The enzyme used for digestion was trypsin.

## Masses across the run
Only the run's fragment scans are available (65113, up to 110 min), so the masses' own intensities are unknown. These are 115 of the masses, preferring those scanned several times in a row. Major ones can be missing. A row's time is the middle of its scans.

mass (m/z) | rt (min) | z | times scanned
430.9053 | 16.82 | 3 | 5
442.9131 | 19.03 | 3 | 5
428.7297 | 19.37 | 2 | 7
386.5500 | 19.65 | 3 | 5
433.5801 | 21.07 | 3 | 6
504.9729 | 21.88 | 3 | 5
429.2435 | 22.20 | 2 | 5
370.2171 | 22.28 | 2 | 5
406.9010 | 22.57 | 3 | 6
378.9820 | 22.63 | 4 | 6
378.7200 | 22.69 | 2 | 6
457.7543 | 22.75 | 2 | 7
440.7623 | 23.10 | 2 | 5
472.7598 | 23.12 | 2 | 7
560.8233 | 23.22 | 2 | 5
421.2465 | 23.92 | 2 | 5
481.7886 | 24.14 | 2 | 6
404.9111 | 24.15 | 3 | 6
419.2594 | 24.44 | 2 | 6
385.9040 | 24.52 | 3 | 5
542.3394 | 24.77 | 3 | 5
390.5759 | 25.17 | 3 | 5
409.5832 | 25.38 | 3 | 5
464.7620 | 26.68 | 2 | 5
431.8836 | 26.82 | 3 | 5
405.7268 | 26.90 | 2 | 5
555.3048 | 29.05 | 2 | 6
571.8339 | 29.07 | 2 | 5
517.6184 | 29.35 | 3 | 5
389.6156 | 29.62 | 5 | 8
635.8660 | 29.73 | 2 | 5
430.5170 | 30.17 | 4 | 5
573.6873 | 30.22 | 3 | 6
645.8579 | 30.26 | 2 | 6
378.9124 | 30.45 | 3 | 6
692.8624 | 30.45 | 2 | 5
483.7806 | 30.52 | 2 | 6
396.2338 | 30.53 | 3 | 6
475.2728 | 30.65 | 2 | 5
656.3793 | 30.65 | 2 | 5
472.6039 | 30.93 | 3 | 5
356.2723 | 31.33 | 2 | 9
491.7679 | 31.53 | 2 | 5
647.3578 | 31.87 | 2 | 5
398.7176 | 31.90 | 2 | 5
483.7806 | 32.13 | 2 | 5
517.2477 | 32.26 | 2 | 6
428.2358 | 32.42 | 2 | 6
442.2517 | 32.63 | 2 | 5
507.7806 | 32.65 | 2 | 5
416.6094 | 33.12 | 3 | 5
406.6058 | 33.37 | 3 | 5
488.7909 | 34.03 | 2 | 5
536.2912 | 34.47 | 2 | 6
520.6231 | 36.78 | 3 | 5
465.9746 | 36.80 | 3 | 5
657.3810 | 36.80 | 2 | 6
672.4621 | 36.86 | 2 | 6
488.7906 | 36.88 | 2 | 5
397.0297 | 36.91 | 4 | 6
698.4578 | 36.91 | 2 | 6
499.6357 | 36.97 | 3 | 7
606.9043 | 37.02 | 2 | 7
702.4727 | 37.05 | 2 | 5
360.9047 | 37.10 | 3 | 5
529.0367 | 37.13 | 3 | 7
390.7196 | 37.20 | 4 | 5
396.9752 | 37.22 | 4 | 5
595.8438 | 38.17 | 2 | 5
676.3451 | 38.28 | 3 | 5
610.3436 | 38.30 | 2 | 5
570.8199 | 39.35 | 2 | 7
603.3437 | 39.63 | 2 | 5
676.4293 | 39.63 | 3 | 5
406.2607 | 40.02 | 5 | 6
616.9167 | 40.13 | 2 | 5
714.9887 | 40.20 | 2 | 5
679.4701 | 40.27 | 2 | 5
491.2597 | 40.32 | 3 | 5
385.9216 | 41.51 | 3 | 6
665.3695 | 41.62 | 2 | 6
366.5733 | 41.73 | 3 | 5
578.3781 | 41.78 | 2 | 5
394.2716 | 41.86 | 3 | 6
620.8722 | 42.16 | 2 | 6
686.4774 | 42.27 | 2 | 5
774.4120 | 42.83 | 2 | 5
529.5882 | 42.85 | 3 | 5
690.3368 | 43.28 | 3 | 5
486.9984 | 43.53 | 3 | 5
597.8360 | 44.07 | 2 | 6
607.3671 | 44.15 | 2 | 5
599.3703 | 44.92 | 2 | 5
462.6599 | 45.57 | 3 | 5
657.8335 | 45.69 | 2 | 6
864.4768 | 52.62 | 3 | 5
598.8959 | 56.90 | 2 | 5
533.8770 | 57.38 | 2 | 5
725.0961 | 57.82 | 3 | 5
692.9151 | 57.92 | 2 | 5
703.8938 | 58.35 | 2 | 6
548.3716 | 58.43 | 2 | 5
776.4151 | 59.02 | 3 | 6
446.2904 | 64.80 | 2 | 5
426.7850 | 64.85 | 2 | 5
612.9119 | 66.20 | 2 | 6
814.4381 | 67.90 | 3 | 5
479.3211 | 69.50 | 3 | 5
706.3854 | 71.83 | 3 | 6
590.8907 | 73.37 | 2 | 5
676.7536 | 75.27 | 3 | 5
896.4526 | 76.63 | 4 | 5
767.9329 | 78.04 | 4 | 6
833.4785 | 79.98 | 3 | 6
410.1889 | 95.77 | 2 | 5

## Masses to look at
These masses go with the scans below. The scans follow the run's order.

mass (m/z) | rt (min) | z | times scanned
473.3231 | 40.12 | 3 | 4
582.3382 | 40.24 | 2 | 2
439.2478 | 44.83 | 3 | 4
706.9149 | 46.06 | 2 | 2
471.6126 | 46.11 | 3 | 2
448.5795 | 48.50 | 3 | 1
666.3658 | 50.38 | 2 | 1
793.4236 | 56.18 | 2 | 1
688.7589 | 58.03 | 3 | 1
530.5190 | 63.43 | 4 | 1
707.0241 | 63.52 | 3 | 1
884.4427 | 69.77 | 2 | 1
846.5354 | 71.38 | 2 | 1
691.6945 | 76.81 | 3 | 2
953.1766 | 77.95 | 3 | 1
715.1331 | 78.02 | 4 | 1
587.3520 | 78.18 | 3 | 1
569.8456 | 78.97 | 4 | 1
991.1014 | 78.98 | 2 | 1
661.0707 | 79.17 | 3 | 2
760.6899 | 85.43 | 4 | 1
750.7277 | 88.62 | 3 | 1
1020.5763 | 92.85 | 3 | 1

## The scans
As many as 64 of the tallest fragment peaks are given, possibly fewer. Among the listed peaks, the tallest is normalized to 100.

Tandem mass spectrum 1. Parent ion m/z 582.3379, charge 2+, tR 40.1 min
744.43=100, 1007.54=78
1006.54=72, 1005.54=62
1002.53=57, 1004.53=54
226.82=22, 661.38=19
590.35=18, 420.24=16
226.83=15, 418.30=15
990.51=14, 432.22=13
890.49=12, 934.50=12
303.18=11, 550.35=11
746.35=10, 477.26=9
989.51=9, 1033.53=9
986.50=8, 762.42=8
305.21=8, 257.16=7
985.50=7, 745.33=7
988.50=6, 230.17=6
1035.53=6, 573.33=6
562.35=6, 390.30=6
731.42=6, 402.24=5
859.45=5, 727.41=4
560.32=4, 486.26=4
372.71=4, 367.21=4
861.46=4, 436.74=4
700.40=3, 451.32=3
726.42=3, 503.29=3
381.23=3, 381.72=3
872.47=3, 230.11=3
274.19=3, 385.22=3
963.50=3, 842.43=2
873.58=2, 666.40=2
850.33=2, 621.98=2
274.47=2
Likeliest peptide: (+304.21)-DGIATQVR (confidence 99%)
Peak assignments: 274.19 = y2; 402.24 = y3; 503.29 = y4; 744.43 = y7; 420.24 = b1; 477.26 = b2; 590.35 = b3; 661.38 = b4; 762.42 = b5; 890.49 = b6; 257.16 = y2-NH3; 385.22 = y3-NH3; 486.26 = y4-NH3; 726.42 = y7-H2O; 727.41 = y7-NH3; 872.47 = b6-H2O; 562.35 = a3; 573.33 = parent-H2O 2+; 305.21 = cleaved tag

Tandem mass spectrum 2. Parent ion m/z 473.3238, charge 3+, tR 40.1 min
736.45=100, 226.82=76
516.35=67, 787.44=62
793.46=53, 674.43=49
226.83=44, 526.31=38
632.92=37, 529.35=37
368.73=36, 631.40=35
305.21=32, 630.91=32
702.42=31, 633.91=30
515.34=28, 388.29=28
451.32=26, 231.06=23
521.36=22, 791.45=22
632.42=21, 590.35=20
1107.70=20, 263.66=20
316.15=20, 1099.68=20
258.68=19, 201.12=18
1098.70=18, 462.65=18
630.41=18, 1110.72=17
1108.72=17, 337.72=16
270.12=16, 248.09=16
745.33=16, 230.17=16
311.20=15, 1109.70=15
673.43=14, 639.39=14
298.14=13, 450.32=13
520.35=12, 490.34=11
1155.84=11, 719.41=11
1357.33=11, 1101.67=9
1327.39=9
Likeliest peptide: none found

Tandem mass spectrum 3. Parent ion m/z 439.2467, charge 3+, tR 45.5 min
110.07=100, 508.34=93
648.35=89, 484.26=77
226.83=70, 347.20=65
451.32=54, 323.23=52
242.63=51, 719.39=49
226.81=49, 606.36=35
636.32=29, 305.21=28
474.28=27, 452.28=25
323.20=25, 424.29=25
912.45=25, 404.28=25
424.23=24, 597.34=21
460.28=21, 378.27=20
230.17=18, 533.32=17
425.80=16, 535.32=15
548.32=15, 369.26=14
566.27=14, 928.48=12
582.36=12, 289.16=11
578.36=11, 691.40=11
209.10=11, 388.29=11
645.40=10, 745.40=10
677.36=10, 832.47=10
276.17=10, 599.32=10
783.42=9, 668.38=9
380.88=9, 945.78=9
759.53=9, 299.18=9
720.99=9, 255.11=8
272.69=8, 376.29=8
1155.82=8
Likeliest peptide: (+304.21)-VEDALHATR (confidence 99%)
Peak assignments: 276.17 = y2; 347.20 = y3; 484.26 = y4; 242.63 = y4 2+; 597.34 = y5; 299.18 = y5 2+; 668.38 = y6; 783.42 = y7; 912.45 = y8; 404.28 = b1; 533.32 = b2; 648.35 = b3; 719.39 = b4; 832.47 = b5; 376.29 = a1; 691.40 = a4; 209.10 = int HA; 110.07 = immonium H; 305.21 = cleaved tag

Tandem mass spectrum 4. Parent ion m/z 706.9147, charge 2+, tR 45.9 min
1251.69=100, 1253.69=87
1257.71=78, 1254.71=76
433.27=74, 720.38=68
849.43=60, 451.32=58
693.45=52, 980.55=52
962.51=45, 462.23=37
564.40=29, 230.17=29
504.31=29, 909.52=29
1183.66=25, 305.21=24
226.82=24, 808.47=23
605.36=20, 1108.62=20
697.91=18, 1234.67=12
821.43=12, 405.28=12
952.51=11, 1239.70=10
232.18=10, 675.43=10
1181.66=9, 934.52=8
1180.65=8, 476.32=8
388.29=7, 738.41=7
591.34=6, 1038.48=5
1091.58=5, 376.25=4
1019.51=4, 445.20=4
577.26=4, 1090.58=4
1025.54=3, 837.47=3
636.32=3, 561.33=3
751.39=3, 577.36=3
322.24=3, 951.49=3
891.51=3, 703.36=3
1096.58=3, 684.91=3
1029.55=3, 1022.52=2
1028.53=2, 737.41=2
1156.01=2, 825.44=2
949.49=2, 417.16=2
Likeliest peptide: (+304.21)-QATDELK(+304.21) (confidence 99%)
Peak assignments: 451.32 = y1; 564.40 = y2; 693.45 = y3; 808.47 = y4; 909.52 = y5; 980.55 = y6; 433.27 = b1; 504.31 = b2; 605.36 = b3; 720.38 = b4; 849.43 = b5; 962.51 = b6; 675.43 = y3-H2O; 891.51 = y5-H2O; 703.36 = b4-NH3; 405.28 = a1; 476.32 = a2; 577.36 = a3; 821.43 = a5; 934.52 = a6; 697.91 = parent-H2O 2+; 417.16 = int ATDE; 305.21 = cleaved tag
Likely interfering peptide: (+304.21)-ASQFVDTGER (2+, m/z 707.37): 462.23 = y4; 577.26 = y5; 591.34 = b3; 738.41 = b4; 837.47 = b5; 952.51 = b6; 1038.48 = y9

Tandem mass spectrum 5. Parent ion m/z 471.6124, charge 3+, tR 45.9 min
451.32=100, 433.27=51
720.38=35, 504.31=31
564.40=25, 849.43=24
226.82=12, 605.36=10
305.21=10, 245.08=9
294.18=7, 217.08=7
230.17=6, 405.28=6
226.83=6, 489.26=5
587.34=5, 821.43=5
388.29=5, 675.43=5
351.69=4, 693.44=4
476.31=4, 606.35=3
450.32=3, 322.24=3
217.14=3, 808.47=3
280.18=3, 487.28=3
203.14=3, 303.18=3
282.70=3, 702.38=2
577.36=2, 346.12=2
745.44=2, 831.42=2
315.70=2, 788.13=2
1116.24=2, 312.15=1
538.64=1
Same neutral mass as scan 4, at another charge and at about the same time. Recurring here: that scan's b2, b3, b4, b5, y1, y2, y3 and y4.
Likeliest peptide: (+304.21)-QATDELK(+304.21) (confidence 99%)
Peak assignments: 451.32 = y1; 564.40 = y2; 282.70 = y2 2+; 693.44 = y3; 808.47 = y4; 433.27 = b1; 504.31 = b2; 605.36 = b3; 720.38 = b4; 849.43 = b5; 675.43 = y3-H2O; 487.28 = b2-NH3; 587.34 = b3-H2O; 702.38 = b4-H2O; 831.42 = b5-H2O; 405.28 = a1; 476.31 = a2; 577.36 = a3; 821.43 = a5; 217.08 = int TD; 245.08 = int DE; 346.12 = int TDE; 305.21 = cleaved tag

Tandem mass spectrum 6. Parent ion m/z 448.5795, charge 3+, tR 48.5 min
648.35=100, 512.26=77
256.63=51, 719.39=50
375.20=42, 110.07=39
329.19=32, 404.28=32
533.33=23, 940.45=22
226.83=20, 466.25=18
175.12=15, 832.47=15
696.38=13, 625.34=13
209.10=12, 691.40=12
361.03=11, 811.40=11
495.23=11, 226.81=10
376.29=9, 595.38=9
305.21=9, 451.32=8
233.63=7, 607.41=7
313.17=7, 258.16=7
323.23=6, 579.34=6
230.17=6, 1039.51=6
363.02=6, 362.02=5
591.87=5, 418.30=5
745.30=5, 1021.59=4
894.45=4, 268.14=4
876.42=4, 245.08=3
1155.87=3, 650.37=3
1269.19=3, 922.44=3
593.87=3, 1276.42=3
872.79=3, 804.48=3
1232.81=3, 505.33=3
Relative to scan 3, this peptide measures about 28.00 Da heavier. Recurring here: scan 3's b1, b2, b3, b4 and b5. Shifted by that mass, divided by the ion's charge: scan 3's y3 to 375.20, y4 to 512.26, y4 2+ to 256.63, y5 to 625.34, y5 2+ to 313.17.
Likeliest peptide: (+304.21)-VEDALHAT(+27.99)R (confidence 85%)
Peak assignments: 175.12 = y1; 375.20 = y3; 512.26 = y4; 256.63 = y4 2+; 625.34 = y5; 313.17 = y5 2+; 696.38 = y6; 811.40 = y7; 940.45 = y8; 404.28 = b1; 533.33 = b2; 648.35 = b3; 719.39 = b4; 832.47 = b5; 495.23 = y4-NH3; 922.44 = y8-H2O; 376.29 = a1; 505.33 = a2; 691.40 = a4; 804.48 = a5; 209.10 = int HA; 245.08 = int ED; 110.07 = immonium H; 305.21 = cleaved tag

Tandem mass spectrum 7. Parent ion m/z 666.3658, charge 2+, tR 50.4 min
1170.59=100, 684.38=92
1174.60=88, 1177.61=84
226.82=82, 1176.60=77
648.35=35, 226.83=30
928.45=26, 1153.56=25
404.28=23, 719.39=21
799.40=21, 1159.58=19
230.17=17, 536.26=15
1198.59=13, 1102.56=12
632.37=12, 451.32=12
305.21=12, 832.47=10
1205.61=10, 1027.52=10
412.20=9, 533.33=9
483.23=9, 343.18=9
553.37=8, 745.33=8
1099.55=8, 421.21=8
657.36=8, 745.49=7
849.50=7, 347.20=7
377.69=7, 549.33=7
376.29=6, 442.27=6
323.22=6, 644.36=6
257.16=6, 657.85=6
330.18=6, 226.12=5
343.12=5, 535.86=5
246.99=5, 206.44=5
Compared with scan 3, the neutral mass is about 16.00 Da heavier. The peaks in common include that scan's b1, b2, b3, b4, b5 and y3. Moved by the same mass: that scan's y6 to 684.38, y7 to 799.40, y8 to 928.45.
Likeliest peptide: (+304.21)-VEDALH(+15.99)ATR (confidence 90%)
Peak assignments: 347.20 = y3; 684.38 = y6; 799.40 = y7; 928.45 = y8; 404.28 = b1; 533.33 = b2; 648.35 = b3; 719.39 = b4; 832.47 = b5; 330.18 = y3-NH3; 483.23 = y4-NH3; 376.29 = a1; 657.36 = parent-H2O 2+; 657.85 = parent-NH3 2+; 305.21 = cleaved tag

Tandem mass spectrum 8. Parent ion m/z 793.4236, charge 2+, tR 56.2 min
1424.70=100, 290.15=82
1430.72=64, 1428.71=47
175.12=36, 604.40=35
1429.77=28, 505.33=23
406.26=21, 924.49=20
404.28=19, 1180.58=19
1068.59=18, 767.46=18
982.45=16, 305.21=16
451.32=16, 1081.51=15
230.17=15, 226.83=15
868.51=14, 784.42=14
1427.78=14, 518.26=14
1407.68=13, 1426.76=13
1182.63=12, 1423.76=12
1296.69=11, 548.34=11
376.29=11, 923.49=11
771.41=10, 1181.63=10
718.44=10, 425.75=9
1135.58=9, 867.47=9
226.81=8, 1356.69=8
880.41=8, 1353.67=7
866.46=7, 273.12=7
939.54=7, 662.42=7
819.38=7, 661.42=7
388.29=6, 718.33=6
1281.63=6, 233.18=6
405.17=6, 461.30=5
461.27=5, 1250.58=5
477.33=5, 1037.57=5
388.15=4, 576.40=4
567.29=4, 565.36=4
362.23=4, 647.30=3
Likeliest peptide: (+304.21)-TVVYTAEIDDR (confidence 99%)
Peak assignments: 175.12 = y1; 290.15 = y2; 405.17 = y3; 518.26 = y4; 647.30 = y5; 718.33 = y6; 819.38 = y7; 982.45 = y8; 1081.51 = y9; 1180.58 = y10; 406.26 = b1; 505.33 = b2; 604.40 = b3; 767.46 = b4; 868.51 = b5; 939.54 = b6; 1068.59 = b7; 1296.69 = b9; 273.12 = y2-NH3; 388.15 = y3-NH3; 477.33 = a2; 576.40 = a3; 784.42 = parent-H2O 2+; 305.21 = cleaved tag

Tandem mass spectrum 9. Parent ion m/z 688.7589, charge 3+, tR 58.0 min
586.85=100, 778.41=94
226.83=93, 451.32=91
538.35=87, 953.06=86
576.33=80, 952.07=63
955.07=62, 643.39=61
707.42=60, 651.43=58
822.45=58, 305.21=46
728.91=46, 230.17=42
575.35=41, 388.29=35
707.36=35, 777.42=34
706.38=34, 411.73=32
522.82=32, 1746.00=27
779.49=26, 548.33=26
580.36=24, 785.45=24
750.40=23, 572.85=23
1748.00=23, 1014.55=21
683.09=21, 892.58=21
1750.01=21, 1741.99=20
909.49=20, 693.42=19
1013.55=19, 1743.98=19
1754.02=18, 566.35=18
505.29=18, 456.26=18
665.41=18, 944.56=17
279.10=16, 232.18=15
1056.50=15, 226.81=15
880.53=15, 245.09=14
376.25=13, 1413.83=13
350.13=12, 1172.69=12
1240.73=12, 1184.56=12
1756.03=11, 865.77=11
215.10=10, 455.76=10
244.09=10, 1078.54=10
Likeliest peptide: (+304.21)-SK(+304.21)GYQLQISK(+304.21) (confidence 99%)
Peak assignments: 451.32 = y1; 538.35 = y2; 651.43 = y3; 779.49 = y4; 892.58 = y5; 1240.73 = y8; 522.82 = b4 2+; 1172.69 = b5; 586.85 = b5 2+; 643.39 = b6 2+; 1413.83 = b7; 707.42 = b7 2+; 683.09 = parent-NH3 3+; 305.21 = cleaved tag

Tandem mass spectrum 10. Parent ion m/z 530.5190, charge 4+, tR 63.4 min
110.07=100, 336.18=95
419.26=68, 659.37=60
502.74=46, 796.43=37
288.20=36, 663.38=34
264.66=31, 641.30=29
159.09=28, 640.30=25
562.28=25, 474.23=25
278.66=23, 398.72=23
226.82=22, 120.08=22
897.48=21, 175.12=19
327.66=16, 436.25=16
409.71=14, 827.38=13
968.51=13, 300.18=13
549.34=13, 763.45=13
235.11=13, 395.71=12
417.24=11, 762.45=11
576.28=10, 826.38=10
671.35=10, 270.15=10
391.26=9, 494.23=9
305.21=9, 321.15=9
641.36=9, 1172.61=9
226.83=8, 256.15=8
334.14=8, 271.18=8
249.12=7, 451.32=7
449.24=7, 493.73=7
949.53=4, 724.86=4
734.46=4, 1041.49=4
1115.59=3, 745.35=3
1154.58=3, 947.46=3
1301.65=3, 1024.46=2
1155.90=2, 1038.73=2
Likeliest peptide: (+304.21)-NHDFEGFATHELEIR (confidence 99%)
Peak assignments: 175.12 = y1; 288.20 = y2; 417.24 = y3; 659.37 = y5; 796.43 = y6; 398.72 = y6 2+; 897.48 = y7; 449.24 = y7 2+; 968.51 = y8; 1115.59 = y9; 1172.61 = y10; 1301.65 = y11; 724.86 = y12 2+; 419.26 = b1; 278.66 = b2 2+; 671.35 = b3; 336.18 = b3 2+; 409.71 = b4 2+; 947.46 = b5; 474.23 = b5 2+; 502.74 = b6 2+; 576.28 = b7 2+; 271.18 = y2-NH3; 641.36 = y5-H2O; 270.15 = b2-NH3 2+; 327.66 = b3-NH3 2+; 493.73 = b6-H2O 2+; 494.23 = b6-NH3 2+; 391.26 = a1; 334.14 = int FEG; 110.07 = immonium H; 120.08 = immonium F; 305.21 = cleaved tag

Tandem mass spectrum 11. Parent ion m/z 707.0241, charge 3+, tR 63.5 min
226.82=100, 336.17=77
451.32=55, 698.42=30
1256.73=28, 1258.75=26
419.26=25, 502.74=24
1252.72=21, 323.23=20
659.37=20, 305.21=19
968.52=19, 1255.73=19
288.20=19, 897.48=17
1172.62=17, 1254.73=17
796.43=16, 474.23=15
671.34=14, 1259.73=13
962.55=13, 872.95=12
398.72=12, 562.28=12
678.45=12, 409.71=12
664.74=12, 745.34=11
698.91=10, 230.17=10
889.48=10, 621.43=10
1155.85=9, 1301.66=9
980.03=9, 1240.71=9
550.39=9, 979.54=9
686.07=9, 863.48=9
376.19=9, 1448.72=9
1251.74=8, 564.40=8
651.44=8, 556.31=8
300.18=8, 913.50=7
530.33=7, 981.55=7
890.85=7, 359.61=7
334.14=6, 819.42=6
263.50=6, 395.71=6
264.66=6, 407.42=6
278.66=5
The same neutral mass as scan 10, in a different charge state and at about the same time. The peaks in common include scan 10's y2, y5, y6, y6 2+, y7, y8, y10 and y11.
Likeliest peptide: (+304.21)-NHDFEGFATHELEIR (confidence 99%)
Peak assignments: 288.20 = y2; 530.33 = y4; 659.37 = y5; 796.43 = y6; 398.72 = y6 2+; 897.48 = y7; 968.52 = y8; 1172.62 = y10; 1301.66 = y11; 1448.72 = y12; 419.26 = b1; 556.31 = b2; 278.66 = b2 2+; 671.34 = b3; 336.17 = b3 2+; 409.71 = b4 2+; 474.23 = b5 2+; 502.74 = b6 2+; 334.14 = int FEG; 305.21 = cleaved tag

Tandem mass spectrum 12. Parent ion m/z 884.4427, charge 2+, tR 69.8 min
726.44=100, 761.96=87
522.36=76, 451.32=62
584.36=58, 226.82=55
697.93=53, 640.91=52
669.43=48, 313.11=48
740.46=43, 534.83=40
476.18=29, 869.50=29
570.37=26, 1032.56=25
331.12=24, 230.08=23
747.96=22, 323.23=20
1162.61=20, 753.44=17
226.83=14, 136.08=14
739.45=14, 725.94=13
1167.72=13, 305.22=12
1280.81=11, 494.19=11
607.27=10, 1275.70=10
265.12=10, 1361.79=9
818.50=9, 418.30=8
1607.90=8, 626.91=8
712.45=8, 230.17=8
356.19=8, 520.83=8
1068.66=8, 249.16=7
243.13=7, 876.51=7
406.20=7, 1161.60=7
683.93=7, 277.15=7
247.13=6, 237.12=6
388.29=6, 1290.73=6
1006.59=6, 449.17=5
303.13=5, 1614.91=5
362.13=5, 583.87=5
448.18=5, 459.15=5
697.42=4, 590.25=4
Likeliest peptide: NDTYLEYEAFAK(+304.21) (confidence 99%)
Peak assignments: 451.32 = y1; 522.36 = y2; 669.43 = y3; 740.46 = y4; 869.50 = y5; 1032.56 = y6; 1161.60 = y7; 230.08 = b2; 331.12 = b3; 494.19 = b4; 607.27 = b5; 313.11 = b3-H2O; 476.18 = b4-H2O; 303.13 = a3; 406.20 = int YLE; 136.08 = immonium Y; 305.22 = cleaved tag

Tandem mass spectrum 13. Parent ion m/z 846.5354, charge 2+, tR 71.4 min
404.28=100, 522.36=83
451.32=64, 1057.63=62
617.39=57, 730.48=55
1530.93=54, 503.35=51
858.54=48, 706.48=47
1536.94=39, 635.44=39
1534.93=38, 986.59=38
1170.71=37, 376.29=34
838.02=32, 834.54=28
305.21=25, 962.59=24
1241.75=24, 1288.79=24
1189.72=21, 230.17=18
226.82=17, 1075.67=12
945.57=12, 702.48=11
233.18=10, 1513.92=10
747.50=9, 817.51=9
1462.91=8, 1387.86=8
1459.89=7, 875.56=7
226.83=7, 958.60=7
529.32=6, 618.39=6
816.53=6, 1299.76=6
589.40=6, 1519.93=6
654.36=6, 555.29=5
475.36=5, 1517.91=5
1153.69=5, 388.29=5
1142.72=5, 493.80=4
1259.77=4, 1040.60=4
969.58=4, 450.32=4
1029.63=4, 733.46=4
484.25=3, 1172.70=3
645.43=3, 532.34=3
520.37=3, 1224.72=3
Likeliest peptide: (+304.21)-VVNLQQAIAK(+304.21) (confidence 99%)
Peak assignments: 451.32 = y1; 522.36 = y2; 635.44 = y3; 706.48 = y4; 834.54 = y5; 962.59 = y6; 1075.67 = y7; 1189.72 = y8; 1288.79 = y9; 404.28 = b1; 503.35 = b2; 617.39 = b3; 730.48 = b4; 858.54 = b5; 986.59 = b6; 1057.63 = b7; 1170.71 = b8; 1241.75 = b9; 817.51 = y5-NH3; 945.57 = y6-NH3; 1172.70 = y8-NH3; 969.58 = b6-NH3; 1040.60 = b7-NH3; 1153.69 = b8-NH3; 1224.72 = b9-NH3; 376.29 = a1; 475.36 = a2; 589.40 = a3; 702.48 = a4; 958.60 = a6; 1029.63 = a7; 1142.72 = a8; 838.02 = parent-NH3 2+; 484.25 = int NLQQ; 305.21 = cleaved tag

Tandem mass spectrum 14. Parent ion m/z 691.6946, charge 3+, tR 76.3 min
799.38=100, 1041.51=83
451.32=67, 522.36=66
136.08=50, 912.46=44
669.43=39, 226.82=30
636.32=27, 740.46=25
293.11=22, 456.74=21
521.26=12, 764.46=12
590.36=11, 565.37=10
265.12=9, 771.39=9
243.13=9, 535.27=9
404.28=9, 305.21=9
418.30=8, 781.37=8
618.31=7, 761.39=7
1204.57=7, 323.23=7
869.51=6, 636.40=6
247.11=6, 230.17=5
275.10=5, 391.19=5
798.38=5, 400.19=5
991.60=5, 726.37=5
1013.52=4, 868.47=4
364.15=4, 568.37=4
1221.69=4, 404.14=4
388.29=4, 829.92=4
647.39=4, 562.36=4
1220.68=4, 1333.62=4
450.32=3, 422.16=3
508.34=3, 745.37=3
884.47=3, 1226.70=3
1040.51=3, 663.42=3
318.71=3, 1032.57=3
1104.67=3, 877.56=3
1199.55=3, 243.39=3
Against scan 12, the neutral mass is about 305.19 Da heavier. Recurring here: scan 12's y1, y2, y3, y4, y5 and y6. Shifted by that mass: scan 12's b2 to 535.27, b3 to 636.32, b4 to 799.38, b5 to 912.46.
Likeliest peptide: (+304.21)-N(+0.98)DTYLEYEAFAK(+304.21) (confidence 98%)
Peak assignments: 451.32 = y1; 522.36 = y2; 669.43 = y3; 740.46 = y4; 869.51 = y5; 1032.57 = y6; 535.27 = b2; 636.32 = b3; 799.38 = b4; 912.46 = b5; 1041.51 = b6; 1204.57 = b7; 1333.62 = b8; 618.31 = b3-H2O; 781.37 = b4-H2O; 771.39 = a4; 884.47 = a5; 1013.52 = a6; 243.13 = int LE; 247.11 = int TY-H2O; 265.12 = int TY; 275.10 = int EY-H2O; 293.11 = int EY; 364.15 = int YEA; 404.14 = int EYE-H2O; 422.16 = int EYE; 136.08 = immonium Y; 305.21 = cleaved tag

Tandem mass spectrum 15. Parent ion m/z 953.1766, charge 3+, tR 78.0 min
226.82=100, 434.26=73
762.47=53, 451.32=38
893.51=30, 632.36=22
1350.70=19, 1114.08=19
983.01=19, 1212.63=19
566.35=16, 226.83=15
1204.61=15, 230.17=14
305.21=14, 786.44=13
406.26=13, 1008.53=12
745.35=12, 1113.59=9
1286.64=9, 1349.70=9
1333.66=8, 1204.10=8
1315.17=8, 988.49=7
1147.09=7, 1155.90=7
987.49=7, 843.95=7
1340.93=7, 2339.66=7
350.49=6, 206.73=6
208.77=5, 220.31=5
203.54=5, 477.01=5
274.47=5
Likeliest peptide: (+304.21)-EPTPEEIADK(+304.21)MDMPVDK(+304.21) (confidence 99%)
Peak assignments: 451.32 = y1; 566.35 = y2; 762.47 = y4; 893.51 = y5; 1008.53 = y6; 786.44 = y8 2+; 843.95 = y9 2+; 1113.59 = y14 2+; 1212.63 = y16 2+; 434.26 = b1; 632.36 = b3; 987.49 = b6; 1286.64 = b9; 983.01 = b12 2+; 1204.10 = b16 2+; 406.26 = a1; 305.21 = cleaved tag; 988.49 = b6 M+1; 1204.61 = b16 2+ M+1

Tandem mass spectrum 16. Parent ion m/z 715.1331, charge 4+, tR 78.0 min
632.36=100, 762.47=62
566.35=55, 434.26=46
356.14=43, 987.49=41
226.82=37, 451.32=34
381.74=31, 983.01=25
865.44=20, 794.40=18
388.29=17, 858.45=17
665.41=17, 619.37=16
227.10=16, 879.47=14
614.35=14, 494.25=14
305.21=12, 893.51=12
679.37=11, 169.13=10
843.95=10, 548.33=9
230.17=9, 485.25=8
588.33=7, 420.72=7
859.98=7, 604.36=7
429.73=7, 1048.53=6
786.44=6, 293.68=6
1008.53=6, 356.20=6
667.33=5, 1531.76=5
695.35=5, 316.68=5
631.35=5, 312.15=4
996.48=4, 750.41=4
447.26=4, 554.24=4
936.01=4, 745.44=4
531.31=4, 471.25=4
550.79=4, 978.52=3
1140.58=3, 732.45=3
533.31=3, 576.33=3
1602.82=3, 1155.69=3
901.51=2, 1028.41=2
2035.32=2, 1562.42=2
The same neutral mass as scan 15, in a different charge state and at about the same time. Recurring here: scan 15's b12 2+, y1, y2, y4, y5, y6, y8 2+ and y9 2+.
Likeliest peptide: (+304.21)-EPTPEEIADK(+304.21)MDMPVDK(+304.21) (confidence 99%)
Peak assignments: 451.32 = y1; 566.35 = y2; 665.41 = y3; 762.47 = y4; 381.74 = y4 2+; 893.51 = y5; 447.26 = y5 2+; 1008.53 = y6; 786.44 = y8 2+; 843.95 = y9 2+; 879.47 = y10 2+; 936.01 = y11 2+; 434.26 = b1; 531.31 = b2; 632.36 = b3; 858.45 = b5; 987.49 = b6; 859.98 = b10 2+; 983.01 = b12 2+; 1048.53 = b13 2+; 548.33 = y2-H2O; 745.44 = y4-NH3; 614.35 = b3-H2O; 604.36 = a3; 227.10 = int PE; 312.15 = int PVD; 356.14 = int PEE; 554.24 = int PTPEE; 619.37 = int ADK(+304.21); 667.33 = int PTPEEI; 679.37 = int DK(+304.21)M; 732.45 = int IADK(+304.21); 750.41 = int ADK(+304.21)M; 794.40 = int DK(+304.21)MD; 305.21 = cleaved tag

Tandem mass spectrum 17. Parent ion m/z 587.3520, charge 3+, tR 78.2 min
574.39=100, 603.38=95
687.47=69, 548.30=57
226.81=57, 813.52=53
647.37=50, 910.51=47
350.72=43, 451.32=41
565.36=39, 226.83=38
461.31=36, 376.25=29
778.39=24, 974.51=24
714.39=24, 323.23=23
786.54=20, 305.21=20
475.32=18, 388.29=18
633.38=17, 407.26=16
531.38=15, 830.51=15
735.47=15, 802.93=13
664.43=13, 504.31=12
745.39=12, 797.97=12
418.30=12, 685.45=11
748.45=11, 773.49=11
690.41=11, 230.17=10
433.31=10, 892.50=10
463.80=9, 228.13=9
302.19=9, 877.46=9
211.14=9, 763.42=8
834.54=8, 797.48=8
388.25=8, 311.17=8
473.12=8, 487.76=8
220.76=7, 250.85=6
Likeliest peptide: (+304.21)-GVLIVPVNTLM(+15.99)QR (confidence 99%)
Peak assignments: 778.39 = y6; 877.46 = y7; 974.51 = y8; 487.76 = y8 2+; 461.31 = b2; 574.39 = b3; 687.47 = b4; 786.54 = b5; 714.39 = y6-CH4SO; 910.51 = y8-CH4SO; 433.31 = a2; 311.17 = int PVN; 305.21 = cleaved tag
Likely interfering peptide: (+304.21)-AAGVPIIVAVNK(+304.21) (3+, m/z 587.38): 451.32 = y1; 504.31 = b3; 565.36 = y2; 603.38 = b4; 664.43 = y3; 735.47 = y4; 813.52 = b6; 834.54 = y5

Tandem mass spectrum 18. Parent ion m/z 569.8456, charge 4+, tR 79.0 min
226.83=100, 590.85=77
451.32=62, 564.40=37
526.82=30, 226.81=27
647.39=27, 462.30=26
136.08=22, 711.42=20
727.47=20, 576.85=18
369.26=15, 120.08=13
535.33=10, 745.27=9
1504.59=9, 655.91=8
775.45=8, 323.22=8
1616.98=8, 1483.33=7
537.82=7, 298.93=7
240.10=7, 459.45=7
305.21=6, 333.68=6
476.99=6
Likeliest peptide: (+304.21)-K(+304.21)WEQIQQYLK(+304.21) (confidence 99%)
Peak assignments: 451.32 = y1; 564.40 = y2; 727.47 = y3; 369.26 = b1 2+; 462.30 = b2 2+; 526.82 = b3 2+; 590.85 = b4 2+; 647.39 = b5 2+; 711.42 = b6 2+; 775.45 = b7 2+; 136.08 = immonium Y; 305.21 = cleaved tag

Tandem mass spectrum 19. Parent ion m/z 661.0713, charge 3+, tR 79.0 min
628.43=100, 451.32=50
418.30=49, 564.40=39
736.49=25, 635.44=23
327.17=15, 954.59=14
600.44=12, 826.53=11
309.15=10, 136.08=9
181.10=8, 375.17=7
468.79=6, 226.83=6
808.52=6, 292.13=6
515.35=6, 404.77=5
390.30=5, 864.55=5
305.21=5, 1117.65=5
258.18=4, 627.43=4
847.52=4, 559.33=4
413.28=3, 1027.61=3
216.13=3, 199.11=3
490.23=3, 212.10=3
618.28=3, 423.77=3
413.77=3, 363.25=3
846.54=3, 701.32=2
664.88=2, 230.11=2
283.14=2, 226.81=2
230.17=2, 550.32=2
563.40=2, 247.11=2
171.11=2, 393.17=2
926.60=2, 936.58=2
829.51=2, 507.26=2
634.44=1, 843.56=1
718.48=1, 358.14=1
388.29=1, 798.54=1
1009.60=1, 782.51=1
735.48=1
Likeliest peptide: (+304.21)-LPLPTQYQTAIK(+304.21) (confidence 99%)
Peak assignments: 451.32 = y1; 564.40 = y2; 635.44 = y3; 736.49 = y4; 864.55 = y5; 1027.61 = y6; 418.30 = b1; 515.35 = b2; 628.43 = b3; 826.53 = b5; 954.59 = b6; 1117.65 = b7; 718.48 = y4-H2O; 846.54 = y5-H2O; 847.52 = y5-NH3; 423.77 = y5-H2O 2+; 1009.60 = y6-H2O; 808.52 = b5-H2O; 936.58 = b6-H2O; 390.30 = a1; 600.44 = a3; 798.54 = a5; 926.60 = a6; 171.11 = int PT-CO; 181.10 = int PT-H2O; 199.11 = int PT; 212.10 = int TQ-H2O; 230.11 = int TQ; 292.13 = int QY; 309.15 = int PTQ-H2O; 327.17 = int PTQ; 375.17 = int TQY-H2O; 393.17 = int TQY; 490.23 = int PTQY; 618.28 = int PTQYQ; 136.08 = immonium Y; 305.21 = cleaved tag

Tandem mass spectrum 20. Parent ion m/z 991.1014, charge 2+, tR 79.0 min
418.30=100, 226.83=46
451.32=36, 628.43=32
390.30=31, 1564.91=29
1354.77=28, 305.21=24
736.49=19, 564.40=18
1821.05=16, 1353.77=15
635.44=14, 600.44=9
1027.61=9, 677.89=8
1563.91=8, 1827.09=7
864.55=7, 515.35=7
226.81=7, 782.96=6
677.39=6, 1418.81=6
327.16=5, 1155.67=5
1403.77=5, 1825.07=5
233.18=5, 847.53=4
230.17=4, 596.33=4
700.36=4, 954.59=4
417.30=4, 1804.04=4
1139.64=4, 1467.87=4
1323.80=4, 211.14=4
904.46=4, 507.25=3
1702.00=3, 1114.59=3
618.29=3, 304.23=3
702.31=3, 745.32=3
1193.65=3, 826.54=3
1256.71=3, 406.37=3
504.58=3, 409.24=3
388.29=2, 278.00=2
Same neutral mass as scan 19, at another charge and at about the same time. Shared peaks include scan 19's b5, b6, y1, y2, y3, y4, y5 and y6.
Likeliest peptide: (+304.21)-LPLPTQYQTAIK(+304.21) (confidence 99%)
Peak assignments: 451.32 = y1; 564.40 = y2; 635.44 = y3; 736.49 = y4; 864.55 = y5; 1027.61 = y6; 1155.67 = y7; 1256.71 = y8; 1353.77 = y9; 677.39 = y9 2+; 1563.91 = y11; 418.30 = b1; 515.35 = b2; 628.43 = b3; 826.54 = b5; 954.59 = b6; 390.30 = a1; 600.44 = a3; 211.14 = int PL; 327.16 = int PTQ; 409.24 = int PLPT; 618.29 = int PTQYQ; 700.36 = int PLPTQY; 305.21 = cleaved tag; 677.89 = y9 2+ M+1

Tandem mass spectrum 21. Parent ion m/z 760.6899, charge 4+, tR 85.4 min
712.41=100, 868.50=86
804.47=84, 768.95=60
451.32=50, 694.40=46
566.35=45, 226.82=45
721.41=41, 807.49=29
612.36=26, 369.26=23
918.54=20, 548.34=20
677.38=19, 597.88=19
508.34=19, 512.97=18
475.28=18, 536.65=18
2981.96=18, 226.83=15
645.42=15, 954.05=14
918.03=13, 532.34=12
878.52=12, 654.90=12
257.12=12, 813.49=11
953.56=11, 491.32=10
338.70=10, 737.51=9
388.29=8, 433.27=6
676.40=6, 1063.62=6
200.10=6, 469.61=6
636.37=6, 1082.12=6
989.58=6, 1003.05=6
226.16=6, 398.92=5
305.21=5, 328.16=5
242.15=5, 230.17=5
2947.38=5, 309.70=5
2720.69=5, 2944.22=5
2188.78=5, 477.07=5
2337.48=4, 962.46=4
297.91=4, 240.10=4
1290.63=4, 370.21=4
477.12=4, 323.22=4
Likeliest peptide: (+304.21)-K(+304.21)PFNVNDLAQVAANAALQDK(+304.21) (confidence 99%)
Peak assignments: 451.32 = y1; 226.16 = y1 2+; 566.35 = y2; 694.40 = y3; 807.49 = y4; 878.52 = y5; 737.51 = b1; 369.26 = b1 2+; 491.32 = b3 2+; 548.34 = b4 2+; 597.88 = b5 2+; 654.90 = b6 2+; 712.41 = b7 2+; 768.95 = b8 2+; 804.47 = b9 2+; 868.50 = b10 2+; 918.03 = b11 2+; 953.56 = b12 2+; 676.40 = y3-H2O; 677.38 = y3-NH3; 338.70 = y3-H2O 2+; 200.10 = int AQ; 242.15 = int LQ; 257.12 = int AAN; 328.16 = int NVN; 370.21 = int AQVA; 305.21 = cleaved tag; 918.54 = b11 2+ M+1; 954.05 = b12 2+ M+1

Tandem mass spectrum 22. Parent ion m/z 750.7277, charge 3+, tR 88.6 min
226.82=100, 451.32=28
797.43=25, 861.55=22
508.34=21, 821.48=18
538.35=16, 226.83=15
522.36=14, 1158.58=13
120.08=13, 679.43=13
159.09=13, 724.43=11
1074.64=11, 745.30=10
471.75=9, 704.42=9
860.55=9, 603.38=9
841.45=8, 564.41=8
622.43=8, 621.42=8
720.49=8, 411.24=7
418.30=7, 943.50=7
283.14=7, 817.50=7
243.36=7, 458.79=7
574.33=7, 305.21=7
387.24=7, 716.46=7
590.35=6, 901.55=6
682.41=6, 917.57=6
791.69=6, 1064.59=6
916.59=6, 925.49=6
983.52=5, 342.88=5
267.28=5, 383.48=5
Likeliest peptide: (+304.21)-TYLDWM(+15.99)ADLPWSK(+304.21) (confidence 99%)
Peak assignments: 451.32 = y1; 538.35 = y2; 724.43 = y3; 821.48 = y4; 411.24 = y4 2+; 682.41 = b3; 797.43 = b4; 983.52 = b5; 159.09 = immonium W; 305.21 = cleaved tag

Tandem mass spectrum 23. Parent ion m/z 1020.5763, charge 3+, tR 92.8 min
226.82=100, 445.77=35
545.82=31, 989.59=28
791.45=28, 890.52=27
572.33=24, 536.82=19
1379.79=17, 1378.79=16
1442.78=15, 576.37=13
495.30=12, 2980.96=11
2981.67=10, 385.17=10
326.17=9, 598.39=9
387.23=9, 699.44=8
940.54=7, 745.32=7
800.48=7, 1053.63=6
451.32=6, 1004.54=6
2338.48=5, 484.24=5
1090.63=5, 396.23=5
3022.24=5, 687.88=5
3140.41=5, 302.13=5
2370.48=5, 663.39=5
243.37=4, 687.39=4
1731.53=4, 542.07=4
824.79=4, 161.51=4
Likeliest peptide: (+304.21)-SAISQVVTAETLLPIDLGM(+15.99)TTFK(+304.21) (confidence 99%)
Peak assignments: 451.32 = y1; 598.39 = y2; 699.44 = y3; 800.48 = y4; 1004.54 = y6; 1442.78 = y10; 576.37 = b3; 663.39 = b4; 791.45 = b5; 890.52 = b6; 989.59 = b7; 1090.63 = b8; 940.54 = y6-CH4SO; 1053.63 = y7-CH4SO; 1378.79 = y10-CH4SO; 302.13 = int TAE; 326.17 = int PID; 1379.79 = y10-CH4SO M+1

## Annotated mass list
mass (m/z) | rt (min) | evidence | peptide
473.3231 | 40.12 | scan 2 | no label
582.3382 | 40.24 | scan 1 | (+304.21)-DGIATQVR
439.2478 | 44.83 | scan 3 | (+304.21)-VEDALHATR
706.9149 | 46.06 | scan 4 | (+304.21)-QATDELK(+304.21)
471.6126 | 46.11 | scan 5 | (+304.21)-QATDELK(+304.21)
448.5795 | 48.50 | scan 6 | (+304.21)-VEDALHAT(+27.99)R
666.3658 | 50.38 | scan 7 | (+304.21)-VEDALH(+15.99)ATR
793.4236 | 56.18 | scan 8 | (+304.21)-TVVYTAEIDDR
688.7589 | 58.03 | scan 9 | (+304.21)-SK(+304.21)GYQLQISK(+304.21)
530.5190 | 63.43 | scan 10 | (+304.21)-NHDFEGFATHELEIR
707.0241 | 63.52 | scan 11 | (+304.21)-NHDFEGFATHELEIR
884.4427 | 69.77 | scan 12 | NDTYLEYEAFAK(+304.21)
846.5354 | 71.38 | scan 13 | (+304.21)-VVNLQQAIAK(+304.21)
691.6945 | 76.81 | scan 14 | (+304.21)-N(+0.98)DTYLEYEAFAK(+304.21)
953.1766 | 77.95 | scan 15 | (+304.21)-EPTPEEIADK(+304.21)MDMPVDK(+304.21)
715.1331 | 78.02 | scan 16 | (+304.21)-EPTPEEIADK(+304.21)MDMPVDK(+304.21)
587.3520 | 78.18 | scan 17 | (+304.21)-GVLIVPVNTLM(+15.99)QR
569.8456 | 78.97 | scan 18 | (+304.21)-K(+304.21)WEQIQQYLK(+304.21)
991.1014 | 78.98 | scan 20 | (+304.21)-LPLPTQYQTAIK(+304.21)
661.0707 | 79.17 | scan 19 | (+304.21)-LPLPTQYQTAIK(+304.21)
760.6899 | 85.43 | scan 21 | (+304.21)-K(+304.21)PFNVNDLAQVAANAALQDK(+304.21)
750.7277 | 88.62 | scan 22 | (+304.21)-TYLDWM(+15.99)ADLPWSK(+304.21)
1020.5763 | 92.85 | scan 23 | (+304.21)-SAISQVVTAETLLPIDLGM(+15.99)TTFK(+304.21)